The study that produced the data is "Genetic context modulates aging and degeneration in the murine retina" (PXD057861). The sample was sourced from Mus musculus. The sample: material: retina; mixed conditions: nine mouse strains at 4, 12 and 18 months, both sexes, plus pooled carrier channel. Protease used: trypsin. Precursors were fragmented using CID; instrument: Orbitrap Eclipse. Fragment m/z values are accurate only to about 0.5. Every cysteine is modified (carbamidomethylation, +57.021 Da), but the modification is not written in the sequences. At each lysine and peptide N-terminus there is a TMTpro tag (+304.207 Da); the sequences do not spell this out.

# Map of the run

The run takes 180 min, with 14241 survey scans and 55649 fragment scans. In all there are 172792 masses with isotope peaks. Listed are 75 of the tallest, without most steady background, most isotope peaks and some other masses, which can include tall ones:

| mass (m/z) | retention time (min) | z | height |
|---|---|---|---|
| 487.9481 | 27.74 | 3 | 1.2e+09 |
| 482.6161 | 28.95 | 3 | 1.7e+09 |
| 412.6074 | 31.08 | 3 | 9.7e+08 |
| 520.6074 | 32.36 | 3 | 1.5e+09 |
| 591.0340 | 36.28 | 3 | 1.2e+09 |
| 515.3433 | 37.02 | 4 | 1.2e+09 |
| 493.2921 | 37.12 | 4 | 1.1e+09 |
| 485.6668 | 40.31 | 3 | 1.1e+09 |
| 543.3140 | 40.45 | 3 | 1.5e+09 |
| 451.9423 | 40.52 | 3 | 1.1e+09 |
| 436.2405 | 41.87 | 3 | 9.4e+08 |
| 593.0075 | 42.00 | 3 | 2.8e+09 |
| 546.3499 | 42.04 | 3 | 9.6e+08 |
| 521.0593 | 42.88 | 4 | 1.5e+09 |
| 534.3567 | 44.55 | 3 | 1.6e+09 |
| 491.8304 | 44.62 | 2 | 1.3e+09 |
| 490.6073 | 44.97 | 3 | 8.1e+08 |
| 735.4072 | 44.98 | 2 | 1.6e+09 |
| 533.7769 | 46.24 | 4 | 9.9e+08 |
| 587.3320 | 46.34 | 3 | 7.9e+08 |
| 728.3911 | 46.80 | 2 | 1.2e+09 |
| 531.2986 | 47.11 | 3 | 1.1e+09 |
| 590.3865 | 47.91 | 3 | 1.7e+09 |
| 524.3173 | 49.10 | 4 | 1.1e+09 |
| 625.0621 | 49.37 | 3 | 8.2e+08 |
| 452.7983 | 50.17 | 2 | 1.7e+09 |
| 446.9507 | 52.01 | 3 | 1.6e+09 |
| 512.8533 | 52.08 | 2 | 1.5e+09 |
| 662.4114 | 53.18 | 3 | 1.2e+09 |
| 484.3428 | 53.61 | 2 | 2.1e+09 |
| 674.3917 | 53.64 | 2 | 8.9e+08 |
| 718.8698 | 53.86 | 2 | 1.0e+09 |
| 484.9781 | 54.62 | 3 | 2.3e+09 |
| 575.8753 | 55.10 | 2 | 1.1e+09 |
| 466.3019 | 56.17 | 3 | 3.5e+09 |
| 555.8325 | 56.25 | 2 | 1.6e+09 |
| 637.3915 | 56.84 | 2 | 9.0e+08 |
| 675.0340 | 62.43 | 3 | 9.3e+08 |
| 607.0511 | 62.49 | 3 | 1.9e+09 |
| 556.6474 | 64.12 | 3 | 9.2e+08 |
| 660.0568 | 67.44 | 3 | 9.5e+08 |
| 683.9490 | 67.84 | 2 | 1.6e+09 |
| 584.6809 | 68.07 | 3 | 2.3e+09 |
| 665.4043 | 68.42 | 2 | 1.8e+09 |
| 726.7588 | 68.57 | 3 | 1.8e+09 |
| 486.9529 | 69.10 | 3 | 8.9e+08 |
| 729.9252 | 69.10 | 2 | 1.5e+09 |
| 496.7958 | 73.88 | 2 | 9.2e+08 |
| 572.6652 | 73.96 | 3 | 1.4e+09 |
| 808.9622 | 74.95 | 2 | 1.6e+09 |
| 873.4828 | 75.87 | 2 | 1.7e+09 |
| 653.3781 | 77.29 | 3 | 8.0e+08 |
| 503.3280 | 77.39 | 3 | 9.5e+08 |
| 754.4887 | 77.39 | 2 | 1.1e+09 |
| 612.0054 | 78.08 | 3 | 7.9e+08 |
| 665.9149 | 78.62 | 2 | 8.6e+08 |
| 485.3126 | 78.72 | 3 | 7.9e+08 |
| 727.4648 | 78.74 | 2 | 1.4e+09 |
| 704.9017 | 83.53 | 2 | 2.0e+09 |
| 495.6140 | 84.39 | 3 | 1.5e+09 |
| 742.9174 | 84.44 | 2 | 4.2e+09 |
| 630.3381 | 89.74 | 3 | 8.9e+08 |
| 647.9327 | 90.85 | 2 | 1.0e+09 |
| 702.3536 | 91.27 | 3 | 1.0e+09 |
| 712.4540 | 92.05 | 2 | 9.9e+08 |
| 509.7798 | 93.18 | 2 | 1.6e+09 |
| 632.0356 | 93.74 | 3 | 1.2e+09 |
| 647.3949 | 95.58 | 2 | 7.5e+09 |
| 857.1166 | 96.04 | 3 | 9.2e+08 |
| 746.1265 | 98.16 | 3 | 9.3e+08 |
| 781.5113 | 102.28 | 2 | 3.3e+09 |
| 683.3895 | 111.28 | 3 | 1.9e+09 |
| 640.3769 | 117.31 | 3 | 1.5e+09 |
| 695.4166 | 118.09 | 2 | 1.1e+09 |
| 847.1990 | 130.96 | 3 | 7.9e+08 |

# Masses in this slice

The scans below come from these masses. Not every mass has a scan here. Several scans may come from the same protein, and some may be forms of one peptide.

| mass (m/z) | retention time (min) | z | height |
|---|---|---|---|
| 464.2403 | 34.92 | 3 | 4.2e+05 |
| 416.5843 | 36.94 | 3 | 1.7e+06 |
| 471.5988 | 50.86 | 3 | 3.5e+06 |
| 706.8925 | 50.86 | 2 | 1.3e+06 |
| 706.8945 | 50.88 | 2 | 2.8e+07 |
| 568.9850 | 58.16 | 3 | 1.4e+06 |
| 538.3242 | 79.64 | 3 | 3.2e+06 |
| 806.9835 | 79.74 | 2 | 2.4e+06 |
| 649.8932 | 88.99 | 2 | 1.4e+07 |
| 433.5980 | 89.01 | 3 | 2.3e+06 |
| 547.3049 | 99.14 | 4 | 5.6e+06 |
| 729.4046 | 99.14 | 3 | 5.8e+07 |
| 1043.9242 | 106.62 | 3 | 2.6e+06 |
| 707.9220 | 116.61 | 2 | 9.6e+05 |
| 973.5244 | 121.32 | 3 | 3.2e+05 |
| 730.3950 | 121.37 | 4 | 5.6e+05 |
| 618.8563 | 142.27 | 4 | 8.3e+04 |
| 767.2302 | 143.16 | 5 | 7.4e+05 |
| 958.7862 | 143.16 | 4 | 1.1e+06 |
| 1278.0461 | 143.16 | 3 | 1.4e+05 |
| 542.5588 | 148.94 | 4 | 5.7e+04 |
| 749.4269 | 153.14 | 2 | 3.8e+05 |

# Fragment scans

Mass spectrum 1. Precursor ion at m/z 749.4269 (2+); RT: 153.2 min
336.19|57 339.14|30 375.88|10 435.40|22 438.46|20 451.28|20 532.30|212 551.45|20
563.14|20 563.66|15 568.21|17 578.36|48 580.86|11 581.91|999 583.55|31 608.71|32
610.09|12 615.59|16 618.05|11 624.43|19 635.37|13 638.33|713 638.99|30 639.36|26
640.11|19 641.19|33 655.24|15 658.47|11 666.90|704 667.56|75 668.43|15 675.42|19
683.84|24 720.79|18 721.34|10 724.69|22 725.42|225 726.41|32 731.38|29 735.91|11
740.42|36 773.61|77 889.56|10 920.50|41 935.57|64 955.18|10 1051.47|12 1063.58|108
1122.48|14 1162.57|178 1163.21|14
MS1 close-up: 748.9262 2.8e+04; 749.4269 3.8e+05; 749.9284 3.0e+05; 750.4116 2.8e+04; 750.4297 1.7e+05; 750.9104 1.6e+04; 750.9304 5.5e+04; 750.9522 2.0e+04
Marked peaks: 336.19 = y3, 435.40 = y4, 578.36 = b3, 725.42 = b4, 726.41 = b4 M+1, 740.42 = parent-H2O++, 773.61 = y7, 920.50 = y8, 935.57 = b6, 1063.58 = b7, 1162.57 = b8
Best hit: AAMFPLQVLGF - very high, 99%
Protein: Pyridoxal kinase (Pdxk, Q8K183)

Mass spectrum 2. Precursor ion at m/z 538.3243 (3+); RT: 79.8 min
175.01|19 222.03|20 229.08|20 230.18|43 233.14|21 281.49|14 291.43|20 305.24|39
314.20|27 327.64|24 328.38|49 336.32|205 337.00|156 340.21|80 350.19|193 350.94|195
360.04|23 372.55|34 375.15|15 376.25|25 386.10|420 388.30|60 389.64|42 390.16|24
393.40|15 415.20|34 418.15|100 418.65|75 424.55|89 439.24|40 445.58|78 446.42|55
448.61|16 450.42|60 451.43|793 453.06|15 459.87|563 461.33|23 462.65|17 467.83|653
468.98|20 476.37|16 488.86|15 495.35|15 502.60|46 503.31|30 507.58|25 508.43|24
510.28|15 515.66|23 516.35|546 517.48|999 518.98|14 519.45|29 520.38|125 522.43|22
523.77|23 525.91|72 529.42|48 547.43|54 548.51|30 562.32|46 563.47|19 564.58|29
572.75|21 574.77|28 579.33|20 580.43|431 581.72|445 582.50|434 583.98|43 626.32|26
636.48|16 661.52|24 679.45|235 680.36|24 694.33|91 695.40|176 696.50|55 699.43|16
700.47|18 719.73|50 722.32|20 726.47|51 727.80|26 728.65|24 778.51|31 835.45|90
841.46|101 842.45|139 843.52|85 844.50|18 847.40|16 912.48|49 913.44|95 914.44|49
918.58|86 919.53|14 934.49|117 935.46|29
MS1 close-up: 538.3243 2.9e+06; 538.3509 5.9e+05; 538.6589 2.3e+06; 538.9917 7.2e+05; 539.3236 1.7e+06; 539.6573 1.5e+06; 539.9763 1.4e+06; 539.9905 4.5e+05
Marked peaks: 418.15 = b5++, 451.43 = y1, 467.83 = b6++, 517.48 = b7++, 580.43 = y2, 581.72 = b8++, 679.45 = y3, 680.36 = y3 M+1, 722.32 = b4, 778.51 = y4, 835.45 = b5, 934.49 = b6, 935.46 = b6 M+1
Best hit: GISCIVVEK - very high, 99%
Protein: Isobutyryl-CoA dehydrogenase, mitochondrial (Acad8, Q9D7B6)

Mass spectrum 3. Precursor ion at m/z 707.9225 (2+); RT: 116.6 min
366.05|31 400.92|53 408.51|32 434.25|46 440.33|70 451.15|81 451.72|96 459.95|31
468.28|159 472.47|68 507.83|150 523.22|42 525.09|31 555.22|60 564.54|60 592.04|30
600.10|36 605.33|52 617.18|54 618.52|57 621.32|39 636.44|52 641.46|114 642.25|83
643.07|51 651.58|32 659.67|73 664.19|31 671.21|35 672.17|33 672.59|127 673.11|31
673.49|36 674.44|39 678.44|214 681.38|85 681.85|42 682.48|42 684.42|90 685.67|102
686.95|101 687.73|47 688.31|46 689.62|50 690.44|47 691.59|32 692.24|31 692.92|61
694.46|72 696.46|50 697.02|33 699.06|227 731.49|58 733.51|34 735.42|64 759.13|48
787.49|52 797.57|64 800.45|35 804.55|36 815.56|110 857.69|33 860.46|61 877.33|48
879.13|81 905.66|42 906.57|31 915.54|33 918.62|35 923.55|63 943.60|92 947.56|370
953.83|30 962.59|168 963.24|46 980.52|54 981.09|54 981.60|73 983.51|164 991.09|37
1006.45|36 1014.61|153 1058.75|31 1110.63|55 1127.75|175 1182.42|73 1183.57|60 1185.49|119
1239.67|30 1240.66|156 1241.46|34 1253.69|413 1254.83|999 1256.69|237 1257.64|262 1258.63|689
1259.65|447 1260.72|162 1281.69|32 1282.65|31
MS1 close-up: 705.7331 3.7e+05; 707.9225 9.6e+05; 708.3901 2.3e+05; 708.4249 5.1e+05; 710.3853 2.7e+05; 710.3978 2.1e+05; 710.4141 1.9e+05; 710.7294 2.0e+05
Marked peaks: 440.33 = a1, 468.28 = b1, 472.47 = y4, 674.44 = a3, 684.42 = b3-H2O, 696.46 = y6-NH3, 699.06 = parent-H2O++, 797.57 = b4-H2O, 815.56 = b4, 943.60 = b5, 947.56 = y8, 1014.61 = b6, 1110.63 = b7-NH3, 1127.75 = b7, 1240.66 = b8, 1241.46 = b8 M+1
Best hit: YSFIQALIR - very high, 99%
Protein: MKIAA0225 protein (Nup205, Q6ZQG1)

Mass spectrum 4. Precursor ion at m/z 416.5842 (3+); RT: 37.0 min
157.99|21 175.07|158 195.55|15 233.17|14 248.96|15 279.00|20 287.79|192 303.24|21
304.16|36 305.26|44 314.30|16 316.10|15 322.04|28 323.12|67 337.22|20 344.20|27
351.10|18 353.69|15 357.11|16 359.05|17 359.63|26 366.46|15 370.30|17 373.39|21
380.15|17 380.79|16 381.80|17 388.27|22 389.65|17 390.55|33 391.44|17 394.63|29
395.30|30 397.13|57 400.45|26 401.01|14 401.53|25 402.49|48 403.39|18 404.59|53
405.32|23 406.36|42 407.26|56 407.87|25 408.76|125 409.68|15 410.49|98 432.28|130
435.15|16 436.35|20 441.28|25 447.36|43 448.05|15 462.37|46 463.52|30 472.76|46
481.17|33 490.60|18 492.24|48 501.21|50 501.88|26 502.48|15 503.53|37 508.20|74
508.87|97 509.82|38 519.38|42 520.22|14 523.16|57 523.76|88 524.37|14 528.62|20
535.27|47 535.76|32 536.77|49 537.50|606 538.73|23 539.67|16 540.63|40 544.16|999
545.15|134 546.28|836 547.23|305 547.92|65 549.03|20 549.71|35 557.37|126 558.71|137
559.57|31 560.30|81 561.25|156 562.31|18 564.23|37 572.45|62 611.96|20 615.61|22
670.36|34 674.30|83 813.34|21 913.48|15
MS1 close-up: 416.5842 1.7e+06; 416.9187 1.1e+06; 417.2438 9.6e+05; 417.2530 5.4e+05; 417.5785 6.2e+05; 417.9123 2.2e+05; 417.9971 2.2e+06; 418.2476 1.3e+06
Marked peaks: 175.07 = y1, 287.79 = b2++, 304.16 = y2, 408.76 = b4++, 410.49 = parent-H2O+++, 432.28 = y3, 537.50 = b6++, 546.28 = a2, 557.37 = b2-NH3, 561.25 = y4, 562.31 = y4 M+1, 674.30 = y5
Best hit: RILEQER - high, 95%
Protein: 5-oxoprolinase (Oplah, Q8K010) (or a close relative)

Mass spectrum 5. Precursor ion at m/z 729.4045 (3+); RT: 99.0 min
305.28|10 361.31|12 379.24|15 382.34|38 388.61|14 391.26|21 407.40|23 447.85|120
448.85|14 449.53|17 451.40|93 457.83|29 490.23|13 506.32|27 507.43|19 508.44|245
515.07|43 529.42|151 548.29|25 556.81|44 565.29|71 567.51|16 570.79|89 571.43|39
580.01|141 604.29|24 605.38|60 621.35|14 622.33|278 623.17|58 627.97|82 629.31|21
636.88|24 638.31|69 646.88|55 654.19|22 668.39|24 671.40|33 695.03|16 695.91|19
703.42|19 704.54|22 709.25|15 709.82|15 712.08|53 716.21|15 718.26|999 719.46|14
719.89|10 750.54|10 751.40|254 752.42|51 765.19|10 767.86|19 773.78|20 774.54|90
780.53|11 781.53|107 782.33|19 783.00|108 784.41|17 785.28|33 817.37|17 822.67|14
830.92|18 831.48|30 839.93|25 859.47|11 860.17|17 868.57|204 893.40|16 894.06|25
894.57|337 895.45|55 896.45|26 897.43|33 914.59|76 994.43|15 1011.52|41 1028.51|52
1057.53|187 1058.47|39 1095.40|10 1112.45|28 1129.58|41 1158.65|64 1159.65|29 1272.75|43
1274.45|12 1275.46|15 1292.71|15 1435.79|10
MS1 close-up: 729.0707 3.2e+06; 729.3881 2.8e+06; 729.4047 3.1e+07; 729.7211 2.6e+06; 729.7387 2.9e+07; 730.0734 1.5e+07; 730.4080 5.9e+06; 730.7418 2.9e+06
Marked peaks: 447.85 = b5++, 451.40 = y1, 457.83 = y5++, 508.44 = y2, 515.07 = y6++, 529.42 = b6++, 565.29 = y7++, 570.79 = b7-H2O++, 580.01 = b7++, 604.29 = y3-H2O, 605.38 = y3-NH3, 622.33 = y3, 623.17 = y3 M+1, 627.97 = b8-H2O++, 636.88 = b8++, 646.88 = y8++, 668.39 = b3, 718.26 = b9++, 751.40 = y4, 752.42 = y4 M+1, 781.53 = b4, 783.00 = b10++, 839.93 = b11++, 868.57 = b12++, 894.57 = b5, 895.45 = b5 M+1, 897.43 = y5-NH3, 914.59 = y5, 1011.52 = y6-NH3, 1028.51 = y6, 1057.53 = b6, 1058.47 = b6 M+1, 1129.58 = y7, 1158.65 = b7, 1159.65 = b7 M+1, 1272.75 = b8
Best hit: YVTLIYTNYENGK - very high, 99%
Protein: Glutathione S-transferase P 1 (Gstp1, P19157)

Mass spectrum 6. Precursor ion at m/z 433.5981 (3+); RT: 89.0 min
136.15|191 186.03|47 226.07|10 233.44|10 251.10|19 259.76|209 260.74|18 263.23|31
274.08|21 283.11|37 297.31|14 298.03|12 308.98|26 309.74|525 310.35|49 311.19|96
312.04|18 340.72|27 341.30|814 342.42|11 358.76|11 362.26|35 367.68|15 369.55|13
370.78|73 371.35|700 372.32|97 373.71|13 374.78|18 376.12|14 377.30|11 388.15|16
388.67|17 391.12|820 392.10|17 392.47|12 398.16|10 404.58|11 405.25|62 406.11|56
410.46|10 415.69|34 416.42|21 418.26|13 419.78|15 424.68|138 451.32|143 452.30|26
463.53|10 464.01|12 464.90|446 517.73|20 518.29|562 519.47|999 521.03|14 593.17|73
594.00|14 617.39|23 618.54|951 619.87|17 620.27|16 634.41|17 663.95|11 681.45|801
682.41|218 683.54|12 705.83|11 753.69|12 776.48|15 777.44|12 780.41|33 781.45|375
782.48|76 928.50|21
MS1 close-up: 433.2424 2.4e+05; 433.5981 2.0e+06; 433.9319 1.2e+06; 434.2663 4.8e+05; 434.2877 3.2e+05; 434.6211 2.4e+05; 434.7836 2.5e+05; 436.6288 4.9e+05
Marked peaks: 136.15 = imm Y, 259.76 = y4++, 274.08 = y2, 309.74 = b3++, 341.30 = y5++, 371.35 = y3, 372.32 = y3 M+1, 391.12 = y6++ or b4++, 464.90 = b5++, 518.29 = y4, 519.47 = b2, 618.54 = b3, 681.45 = y5, 682.41 = y5 M+1, 780.41 = y6, 781.45 = b4, 782.48 = b4 M+1, 928.50 = b5
Best hit: TIVYFPVR - very high, 99%
Protein: Glutathione S-transferase P 1 (Gstp1, P19157)

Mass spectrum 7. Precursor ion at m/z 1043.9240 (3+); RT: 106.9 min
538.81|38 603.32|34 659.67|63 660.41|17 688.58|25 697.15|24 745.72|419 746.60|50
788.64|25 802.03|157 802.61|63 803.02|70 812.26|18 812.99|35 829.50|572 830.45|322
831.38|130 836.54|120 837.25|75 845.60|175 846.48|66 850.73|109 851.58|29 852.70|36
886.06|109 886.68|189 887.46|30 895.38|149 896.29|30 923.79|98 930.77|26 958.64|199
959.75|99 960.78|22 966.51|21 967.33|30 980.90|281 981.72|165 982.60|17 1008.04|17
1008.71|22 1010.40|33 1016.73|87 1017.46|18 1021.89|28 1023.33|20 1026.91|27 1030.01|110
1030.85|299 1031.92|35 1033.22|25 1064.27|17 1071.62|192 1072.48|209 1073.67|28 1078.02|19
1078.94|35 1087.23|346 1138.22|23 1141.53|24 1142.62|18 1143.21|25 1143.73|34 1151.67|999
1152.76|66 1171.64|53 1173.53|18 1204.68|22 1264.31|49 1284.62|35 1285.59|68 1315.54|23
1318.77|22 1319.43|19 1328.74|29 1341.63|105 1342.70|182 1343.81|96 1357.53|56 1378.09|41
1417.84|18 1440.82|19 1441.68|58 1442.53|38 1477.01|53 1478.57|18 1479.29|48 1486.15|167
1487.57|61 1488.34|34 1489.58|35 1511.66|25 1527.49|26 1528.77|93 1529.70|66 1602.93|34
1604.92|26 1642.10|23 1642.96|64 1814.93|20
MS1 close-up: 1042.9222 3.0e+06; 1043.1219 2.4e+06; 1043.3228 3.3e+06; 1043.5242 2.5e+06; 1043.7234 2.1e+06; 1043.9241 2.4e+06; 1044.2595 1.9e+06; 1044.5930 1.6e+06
Marked peaks: 745.72 = b8++, 802.03 = b9++, 829.50 = y9, 830.45 = y9 M+1, 845.60 = b10++, 850.73 = b2, 851.58 = b2 M+1, 895.38 = b11++, 923.79 = b12++, 930.77 = b3-NH3, 958.64 = y10, 959.75 = y10 M+1, 980.90 = b13++, 1030.01 = b14++, 1071.62 = y11, 1151.67 = b16++, 1204.68 = b5, 1284.62 = y13, 1341.63 = y14, 1440.82 = y15, 1602.93 = b9
Best hit: LKPEQLGDISVGNVLEPGAGAVMAR - very high, 99%
Protein: 3-ketoacyl-CoA thiolase A, peroxisomal (Acaa1a, Q921H8)

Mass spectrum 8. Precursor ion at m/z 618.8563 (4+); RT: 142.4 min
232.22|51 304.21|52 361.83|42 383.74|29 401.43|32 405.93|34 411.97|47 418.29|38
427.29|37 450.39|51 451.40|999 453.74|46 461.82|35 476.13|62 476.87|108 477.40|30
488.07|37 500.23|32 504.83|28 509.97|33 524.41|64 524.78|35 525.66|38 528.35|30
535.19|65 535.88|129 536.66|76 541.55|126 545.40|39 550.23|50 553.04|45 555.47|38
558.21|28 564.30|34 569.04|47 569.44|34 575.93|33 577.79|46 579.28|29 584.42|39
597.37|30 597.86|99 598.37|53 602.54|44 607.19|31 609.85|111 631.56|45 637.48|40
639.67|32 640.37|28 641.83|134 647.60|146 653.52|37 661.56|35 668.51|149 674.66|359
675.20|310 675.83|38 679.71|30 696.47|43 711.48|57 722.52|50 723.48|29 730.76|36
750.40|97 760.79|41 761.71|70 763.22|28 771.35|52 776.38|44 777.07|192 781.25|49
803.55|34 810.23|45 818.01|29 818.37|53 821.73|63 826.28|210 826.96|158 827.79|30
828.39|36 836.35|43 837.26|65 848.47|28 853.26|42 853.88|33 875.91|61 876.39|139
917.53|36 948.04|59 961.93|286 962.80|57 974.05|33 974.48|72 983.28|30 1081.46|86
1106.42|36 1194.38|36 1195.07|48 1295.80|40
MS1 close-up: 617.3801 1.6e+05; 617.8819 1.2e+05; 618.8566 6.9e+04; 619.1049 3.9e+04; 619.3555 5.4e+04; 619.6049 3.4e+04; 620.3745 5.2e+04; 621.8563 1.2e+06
Marked peaks: 418.29 = b1, 451.40 = y1, 476.87 = y6++, 541.55 = y7++, 597.86 = y8++, 637.48 = y3, 961.93 = b15++, 1081.46 = y7
Best hit: LMAVPN(deam)LSM(ox)LETVDSVK - very low, 20%; or LMAVPNLSM(ox)LETVDSVK at M+1 - very low, 20%; or LM(ox)AVPNLSMLETVDSVK at M+1 - very low, 10%; or other - low, 50%
Protein: Pyridoxal phosphate homeostasis protein (Plpbp, Q9Z2Y8), if the peptide is right

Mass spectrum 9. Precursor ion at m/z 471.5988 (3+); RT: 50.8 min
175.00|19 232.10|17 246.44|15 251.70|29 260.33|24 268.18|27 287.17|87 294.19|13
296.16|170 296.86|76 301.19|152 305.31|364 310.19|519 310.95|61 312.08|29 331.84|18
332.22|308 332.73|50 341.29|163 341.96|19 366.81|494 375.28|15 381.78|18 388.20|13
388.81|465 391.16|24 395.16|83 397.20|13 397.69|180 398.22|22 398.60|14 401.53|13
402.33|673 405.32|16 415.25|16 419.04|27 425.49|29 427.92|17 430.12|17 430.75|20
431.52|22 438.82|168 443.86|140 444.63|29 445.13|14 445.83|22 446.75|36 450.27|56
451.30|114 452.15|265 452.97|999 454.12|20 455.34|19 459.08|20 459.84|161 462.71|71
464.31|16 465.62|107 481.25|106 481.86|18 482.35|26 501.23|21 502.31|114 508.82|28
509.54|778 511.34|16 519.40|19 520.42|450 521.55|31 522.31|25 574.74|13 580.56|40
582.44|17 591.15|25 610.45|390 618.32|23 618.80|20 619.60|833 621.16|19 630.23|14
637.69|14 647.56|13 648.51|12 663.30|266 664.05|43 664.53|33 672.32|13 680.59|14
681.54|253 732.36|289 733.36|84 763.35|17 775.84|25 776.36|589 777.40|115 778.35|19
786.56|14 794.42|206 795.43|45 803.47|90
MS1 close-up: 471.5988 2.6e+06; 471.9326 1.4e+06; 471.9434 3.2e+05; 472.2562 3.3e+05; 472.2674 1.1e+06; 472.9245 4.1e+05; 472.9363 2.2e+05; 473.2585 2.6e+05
Marked peaks: 341.29 = y7++, 395.16 = y3, 397.69 = y8++, 402.33 = b5++, 443.86 = b6-H2O++, 452.15 = y4, 452.97 = b6++, 481.25 = b7++, 502.31 = b2-H2O, 509.54 = y5, 520.42 = b2, 521.55 = b2 M+1, 610.45 = y6, 619.60 = b3, 681.54 = y7, 794.42 = y8, 795.43 = y8 M+1, 803.47 = b5
Best hit: NTVIATGGYGR - very high, 99%
Protein: Succinate dehydrogenase [ubiquinone] flavoprotein subunit, mitochondrial (Sdha, Q8K2B3)

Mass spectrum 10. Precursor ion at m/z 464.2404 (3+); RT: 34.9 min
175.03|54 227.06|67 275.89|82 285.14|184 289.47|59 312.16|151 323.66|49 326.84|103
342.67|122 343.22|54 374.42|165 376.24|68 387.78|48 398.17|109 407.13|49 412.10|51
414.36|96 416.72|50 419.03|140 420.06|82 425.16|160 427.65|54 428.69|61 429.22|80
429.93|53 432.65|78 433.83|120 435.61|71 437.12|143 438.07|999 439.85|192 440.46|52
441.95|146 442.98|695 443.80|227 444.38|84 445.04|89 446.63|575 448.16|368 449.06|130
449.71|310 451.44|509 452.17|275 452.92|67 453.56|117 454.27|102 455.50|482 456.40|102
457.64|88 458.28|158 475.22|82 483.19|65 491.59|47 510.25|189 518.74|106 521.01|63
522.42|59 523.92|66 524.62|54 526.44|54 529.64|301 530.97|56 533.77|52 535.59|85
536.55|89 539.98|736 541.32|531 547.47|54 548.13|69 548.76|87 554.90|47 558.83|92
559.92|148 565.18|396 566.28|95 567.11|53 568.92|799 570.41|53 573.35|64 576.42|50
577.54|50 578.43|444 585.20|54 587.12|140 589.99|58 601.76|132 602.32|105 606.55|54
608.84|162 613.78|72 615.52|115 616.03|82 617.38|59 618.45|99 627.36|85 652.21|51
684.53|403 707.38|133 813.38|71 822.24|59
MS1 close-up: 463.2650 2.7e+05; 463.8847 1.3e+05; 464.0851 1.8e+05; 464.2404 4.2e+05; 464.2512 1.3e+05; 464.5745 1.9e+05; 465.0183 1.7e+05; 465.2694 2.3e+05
Marked peaks: 175.03 = y1, 285.14 = y5++, 312.16 = y2, 342.67 = y6++, 425.16 = y3, 458.28 = parent-H2O+++, 578.43 = b2, 608.84 = b8++, 684.53 = y6, 707.38 = b3, 813.38 = y7, 822.24 = b4
Best hit: CIEDGSIHR - high, 95%
Protein: Succinate dehydrogenase [ubiquinone] flavoprotein subunit, mitochondrial (Sdha, Q8K2B3)

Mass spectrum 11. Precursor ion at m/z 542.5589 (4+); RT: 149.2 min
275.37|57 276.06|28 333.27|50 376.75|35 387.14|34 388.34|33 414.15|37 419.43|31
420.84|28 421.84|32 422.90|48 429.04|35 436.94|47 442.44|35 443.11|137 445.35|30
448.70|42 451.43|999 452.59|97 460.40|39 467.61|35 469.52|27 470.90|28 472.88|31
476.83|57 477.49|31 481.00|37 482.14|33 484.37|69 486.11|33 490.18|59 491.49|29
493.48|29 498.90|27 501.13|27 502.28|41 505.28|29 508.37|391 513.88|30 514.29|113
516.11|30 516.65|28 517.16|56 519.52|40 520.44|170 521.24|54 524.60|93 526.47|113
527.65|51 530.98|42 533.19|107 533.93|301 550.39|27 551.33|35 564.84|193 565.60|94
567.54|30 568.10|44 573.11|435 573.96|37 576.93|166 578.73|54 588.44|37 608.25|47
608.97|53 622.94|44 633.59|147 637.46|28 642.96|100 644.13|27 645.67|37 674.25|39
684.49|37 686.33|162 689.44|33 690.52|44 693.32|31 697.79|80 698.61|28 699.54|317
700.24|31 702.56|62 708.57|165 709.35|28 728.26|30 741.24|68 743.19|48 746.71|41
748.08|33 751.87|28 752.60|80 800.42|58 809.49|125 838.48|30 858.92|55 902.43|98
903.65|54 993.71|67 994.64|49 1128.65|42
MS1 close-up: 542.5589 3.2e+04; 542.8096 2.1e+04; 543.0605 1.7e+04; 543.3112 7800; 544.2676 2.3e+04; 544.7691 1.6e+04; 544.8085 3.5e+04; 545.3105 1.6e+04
Marked peaks: 451.43 = y1, 452.59 = y1 M+1, 508.37 = b6++, 520.44 = y7++, 550.39 = y2, 564.84 = b7++, 576.93 = y8++, 633.59 = y9++, 642.96 = b9-H2O++, 686.33 = b3, 699.54 = b10-H2O++, 708.57 = b10++, 752.60 = y4, 809.49 = b12++, 902.43 = b5, 1128.65 = b7
Best hit: SFFSEIISSISDVK - very high, 99%
Protein: Serine/threonine-protein phosphatase 2A 55 kDa regulatory subunit B alpha isoform (Ppp2r2a, Q6P1F6) (or a close relative)

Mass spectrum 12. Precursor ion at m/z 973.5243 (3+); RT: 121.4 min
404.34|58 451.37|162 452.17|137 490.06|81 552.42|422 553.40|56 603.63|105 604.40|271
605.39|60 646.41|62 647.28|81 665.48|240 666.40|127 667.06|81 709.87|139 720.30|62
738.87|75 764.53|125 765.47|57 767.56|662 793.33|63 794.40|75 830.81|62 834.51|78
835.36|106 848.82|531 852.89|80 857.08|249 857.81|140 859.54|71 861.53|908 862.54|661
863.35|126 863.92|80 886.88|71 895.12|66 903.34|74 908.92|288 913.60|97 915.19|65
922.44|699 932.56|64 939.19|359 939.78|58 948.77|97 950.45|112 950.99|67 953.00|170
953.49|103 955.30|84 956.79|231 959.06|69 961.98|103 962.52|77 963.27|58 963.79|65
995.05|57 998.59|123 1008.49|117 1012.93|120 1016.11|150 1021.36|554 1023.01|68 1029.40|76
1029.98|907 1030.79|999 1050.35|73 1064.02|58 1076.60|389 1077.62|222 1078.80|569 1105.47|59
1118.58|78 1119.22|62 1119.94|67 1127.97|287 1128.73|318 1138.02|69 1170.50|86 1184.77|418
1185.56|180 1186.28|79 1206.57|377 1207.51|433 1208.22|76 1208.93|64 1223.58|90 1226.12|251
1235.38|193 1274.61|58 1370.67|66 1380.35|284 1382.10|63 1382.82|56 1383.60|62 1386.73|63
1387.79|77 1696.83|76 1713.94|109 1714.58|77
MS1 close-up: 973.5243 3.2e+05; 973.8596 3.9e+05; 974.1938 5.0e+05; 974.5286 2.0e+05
Marked peaks: 404.34 = b1, 451.37 = y1, 552.42 = y2, 553.40 = y2 M+1, 646.41 = b3, 665.48 = y3, 666.40 = y3 M+1, 709.87 = b9++, 764.53 = y4, 793.33 = b4, 848.82 = b11++, 857.08 = y12++, 861.53 = y5, 922.44 = b12++, 995.05 = y14++, 1029.98 = b14++, 1076.60 = y7, 1118.58 = b16-H2O++, 1127.97 = b16++ or y16-H2O++, 1206.57 = b7, 1223.58 = y8, 1226.12 = b18-NH3++ or b18-H2O++, 1386.73 = y9
Best hit: VLEFHFEPNDYFTNPVLTK - very high, 99%
Protein: Nucleosome assembly protein 1-like 4 (Nap1l4, Q78ZA7)

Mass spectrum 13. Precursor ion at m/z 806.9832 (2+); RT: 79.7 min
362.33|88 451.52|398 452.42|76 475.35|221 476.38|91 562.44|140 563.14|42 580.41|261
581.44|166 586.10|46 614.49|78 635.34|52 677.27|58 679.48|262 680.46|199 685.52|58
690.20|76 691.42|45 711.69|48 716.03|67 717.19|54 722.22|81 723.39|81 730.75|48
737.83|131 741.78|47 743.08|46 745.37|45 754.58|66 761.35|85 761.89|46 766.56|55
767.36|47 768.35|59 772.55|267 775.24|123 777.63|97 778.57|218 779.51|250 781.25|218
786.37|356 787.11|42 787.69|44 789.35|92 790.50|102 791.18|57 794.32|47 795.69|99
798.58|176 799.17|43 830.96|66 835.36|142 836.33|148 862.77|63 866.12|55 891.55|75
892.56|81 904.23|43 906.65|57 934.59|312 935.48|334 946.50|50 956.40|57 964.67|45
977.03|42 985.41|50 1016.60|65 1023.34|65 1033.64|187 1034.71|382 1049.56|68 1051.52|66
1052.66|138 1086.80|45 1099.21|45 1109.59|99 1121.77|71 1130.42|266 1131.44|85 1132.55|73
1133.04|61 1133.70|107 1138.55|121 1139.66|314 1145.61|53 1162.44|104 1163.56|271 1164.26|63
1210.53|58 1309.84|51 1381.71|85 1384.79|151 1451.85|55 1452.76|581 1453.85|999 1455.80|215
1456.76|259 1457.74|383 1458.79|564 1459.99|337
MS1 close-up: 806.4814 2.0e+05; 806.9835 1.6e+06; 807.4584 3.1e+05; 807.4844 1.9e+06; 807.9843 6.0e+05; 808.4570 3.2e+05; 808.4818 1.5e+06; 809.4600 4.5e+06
Same neutral mass as scan 2, in a different charge state and at about the same time. Recurring here: scan 2's b6, y1, y2, y3 and y4.
Marked peaks: 362.33 = b1, 451.52 = y1, 452.42 = y1 M+1, 475.35 = b2, 476.38 = b2 M+1, 562.44 = b3, 580.41 = y2, 679.48 = y3, 778.57 = y4, 891.55 = y5, 934.59 = b6, 1033.64 = b7, 1138.55 = y7
Best hit: GISCIVVEK - very high, 99%
Protein: Isobutyryl-CoA dehydrogenase, mitochondrial (Acad8, Q9D7B6)

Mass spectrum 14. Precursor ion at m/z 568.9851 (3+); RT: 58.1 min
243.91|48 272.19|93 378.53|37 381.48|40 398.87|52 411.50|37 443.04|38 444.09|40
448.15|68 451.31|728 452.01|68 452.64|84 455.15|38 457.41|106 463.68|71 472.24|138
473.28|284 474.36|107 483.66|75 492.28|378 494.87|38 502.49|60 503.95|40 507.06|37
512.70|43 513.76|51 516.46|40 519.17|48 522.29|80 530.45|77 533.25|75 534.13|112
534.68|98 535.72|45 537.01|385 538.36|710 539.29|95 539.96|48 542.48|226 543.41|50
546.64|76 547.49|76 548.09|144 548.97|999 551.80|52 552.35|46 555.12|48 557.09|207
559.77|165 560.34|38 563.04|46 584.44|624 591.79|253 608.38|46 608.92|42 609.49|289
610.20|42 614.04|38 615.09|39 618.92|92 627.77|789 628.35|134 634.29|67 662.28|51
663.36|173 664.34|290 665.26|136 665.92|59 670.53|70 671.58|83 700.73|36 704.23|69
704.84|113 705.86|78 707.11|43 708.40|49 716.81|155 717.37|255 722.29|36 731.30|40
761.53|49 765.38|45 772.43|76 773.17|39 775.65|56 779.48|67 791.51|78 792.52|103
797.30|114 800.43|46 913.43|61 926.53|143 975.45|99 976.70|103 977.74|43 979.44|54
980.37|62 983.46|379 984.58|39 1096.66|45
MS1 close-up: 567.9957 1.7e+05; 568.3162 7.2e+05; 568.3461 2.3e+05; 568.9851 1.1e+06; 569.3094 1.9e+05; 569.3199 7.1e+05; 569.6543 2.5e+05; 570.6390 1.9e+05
Marked peaks: 451.31 = y1, 492.28 = a2 or b6++, 538.36 = y2, 539.29 = y2 M+1, 548.97 = b7++, 584.44 = b8++, 609.49 = y3, 618.92 = b9-H2O++, 627.77 = b9++, 634.29 = b3, 797.30 = b4, 926.53 = b5, 983.46 = b6, 984.58 = b6 M+1, 1096.66 = b7
Best hit: NTNYEGLASK - very high, 99%
Protein: Diacylglycerol kinase epsilon (Dgke, Q9R1C6)

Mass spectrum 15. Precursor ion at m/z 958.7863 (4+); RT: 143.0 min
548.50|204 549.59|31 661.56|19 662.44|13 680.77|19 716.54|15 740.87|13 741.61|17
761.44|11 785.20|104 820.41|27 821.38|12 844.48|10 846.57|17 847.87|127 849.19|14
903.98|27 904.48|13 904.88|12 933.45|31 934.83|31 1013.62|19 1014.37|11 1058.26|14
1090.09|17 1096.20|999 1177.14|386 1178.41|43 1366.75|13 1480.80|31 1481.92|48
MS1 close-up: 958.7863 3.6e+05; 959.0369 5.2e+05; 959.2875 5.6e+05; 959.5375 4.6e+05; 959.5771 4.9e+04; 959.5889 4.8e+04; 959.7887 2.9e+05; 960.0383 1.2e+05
Marked peaks: 548.50 = y2, 549.59 = y2 M+1, 661.56 = y3, 847.87 = b12++, 903.98 = b13++, 1177.14 = b15++
Best hit: EEVVTIDTWMQGLLKPTCLYGQLPK - high, 90%
Protein: Glutathione S-transferase P 1 (Gstp1, P19157) (or a close relative)

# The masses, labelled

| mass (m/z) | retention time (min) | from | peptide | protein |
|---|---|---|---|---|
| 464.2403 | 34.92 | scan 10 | CIEDGSIHR | Sdha |
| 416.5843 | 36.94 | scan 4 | RILEQER | Oplah (or a close relative) |
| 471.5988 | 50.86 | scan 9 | NTVIATGGYGR | Sdha |
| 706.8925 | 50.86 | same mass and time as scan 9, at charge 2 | NTVIATGGYGR | Sdha |
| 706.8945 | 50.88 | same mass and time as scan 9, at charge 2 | NTVIATGGYGR | Sdha |
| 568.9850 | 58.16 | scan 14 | NTNYEGLASK | Dgke |
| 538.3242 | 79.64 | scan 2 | GISCIVVEK | Acad8 |
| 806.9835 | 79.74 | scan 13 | GISCIVVEK | Acad8 |
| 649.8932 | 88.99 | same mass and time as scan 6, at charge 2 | TIVYFPVR | Gstp1 |
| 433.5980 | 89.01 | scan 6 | TIVYFPVR | Gstp1 |
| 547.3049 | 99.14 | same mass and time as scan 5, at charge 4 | YVTLIYTNYENGK | Gstp1 |
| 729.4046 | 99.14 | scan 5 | YVTLIYTNYENGK | Gstp1 |
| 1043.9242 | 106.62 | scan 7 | LKPEQLGDISVGNVLEPGAGAVMAR | Acaa1a |
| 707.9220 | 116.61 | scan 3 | YSFIQALIR | Nup205 |
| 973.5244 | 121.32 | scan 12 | VLEFHFEPNDYFTNPVLTK | Nap1l4 |
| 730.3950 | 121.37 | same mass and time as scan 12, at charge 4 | VLEFHFEPNDYFTNPVLTK | Nap1l4 |
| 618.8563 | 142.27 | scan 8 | LMAVPN(deam)LSM(ox)LETVDSVK (only a guess) | Plpbp, if the peptide is right |
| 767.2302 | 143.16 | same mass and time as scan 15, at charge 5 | EEVVTIDTWMQGLLKPTCLYGQLPK | Gstp1 (or a close relative) |
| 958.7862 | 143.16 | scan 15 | EEVVTIDTWMQGLLKPTCLYGQLPK | Gstp1 (or a close relative) |
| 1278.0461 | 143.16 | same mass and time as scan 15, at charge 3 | EEVVTIDTWMQGLLKPTCLYGQLPK | Gstp1 (or a close relative) |
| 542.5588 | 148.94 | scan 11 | SFFSEIISSISDVK | Ppp2r2a (or a close relative) |
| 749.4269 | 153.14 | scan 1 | AAMFPLQVLGF | Pdxk |

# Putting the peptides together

- Scans 5, 6 and 15: 3 peptides of Glutathione S-transferase P 1 (Gstp1, P19157). These scans cover residues 5-12, 31-55 and 104-116 of its 210 residues. 1 of the peptides could also come from a close relative.
- Scans 9 and 10: 2 peptides of Succinate dehydrogenase [ubiquinone] flavoprotein subunit, mitochondrial (Sdha, Q8K2B3). These scans cover residues 238-246 and 251-261 of its 664 residues.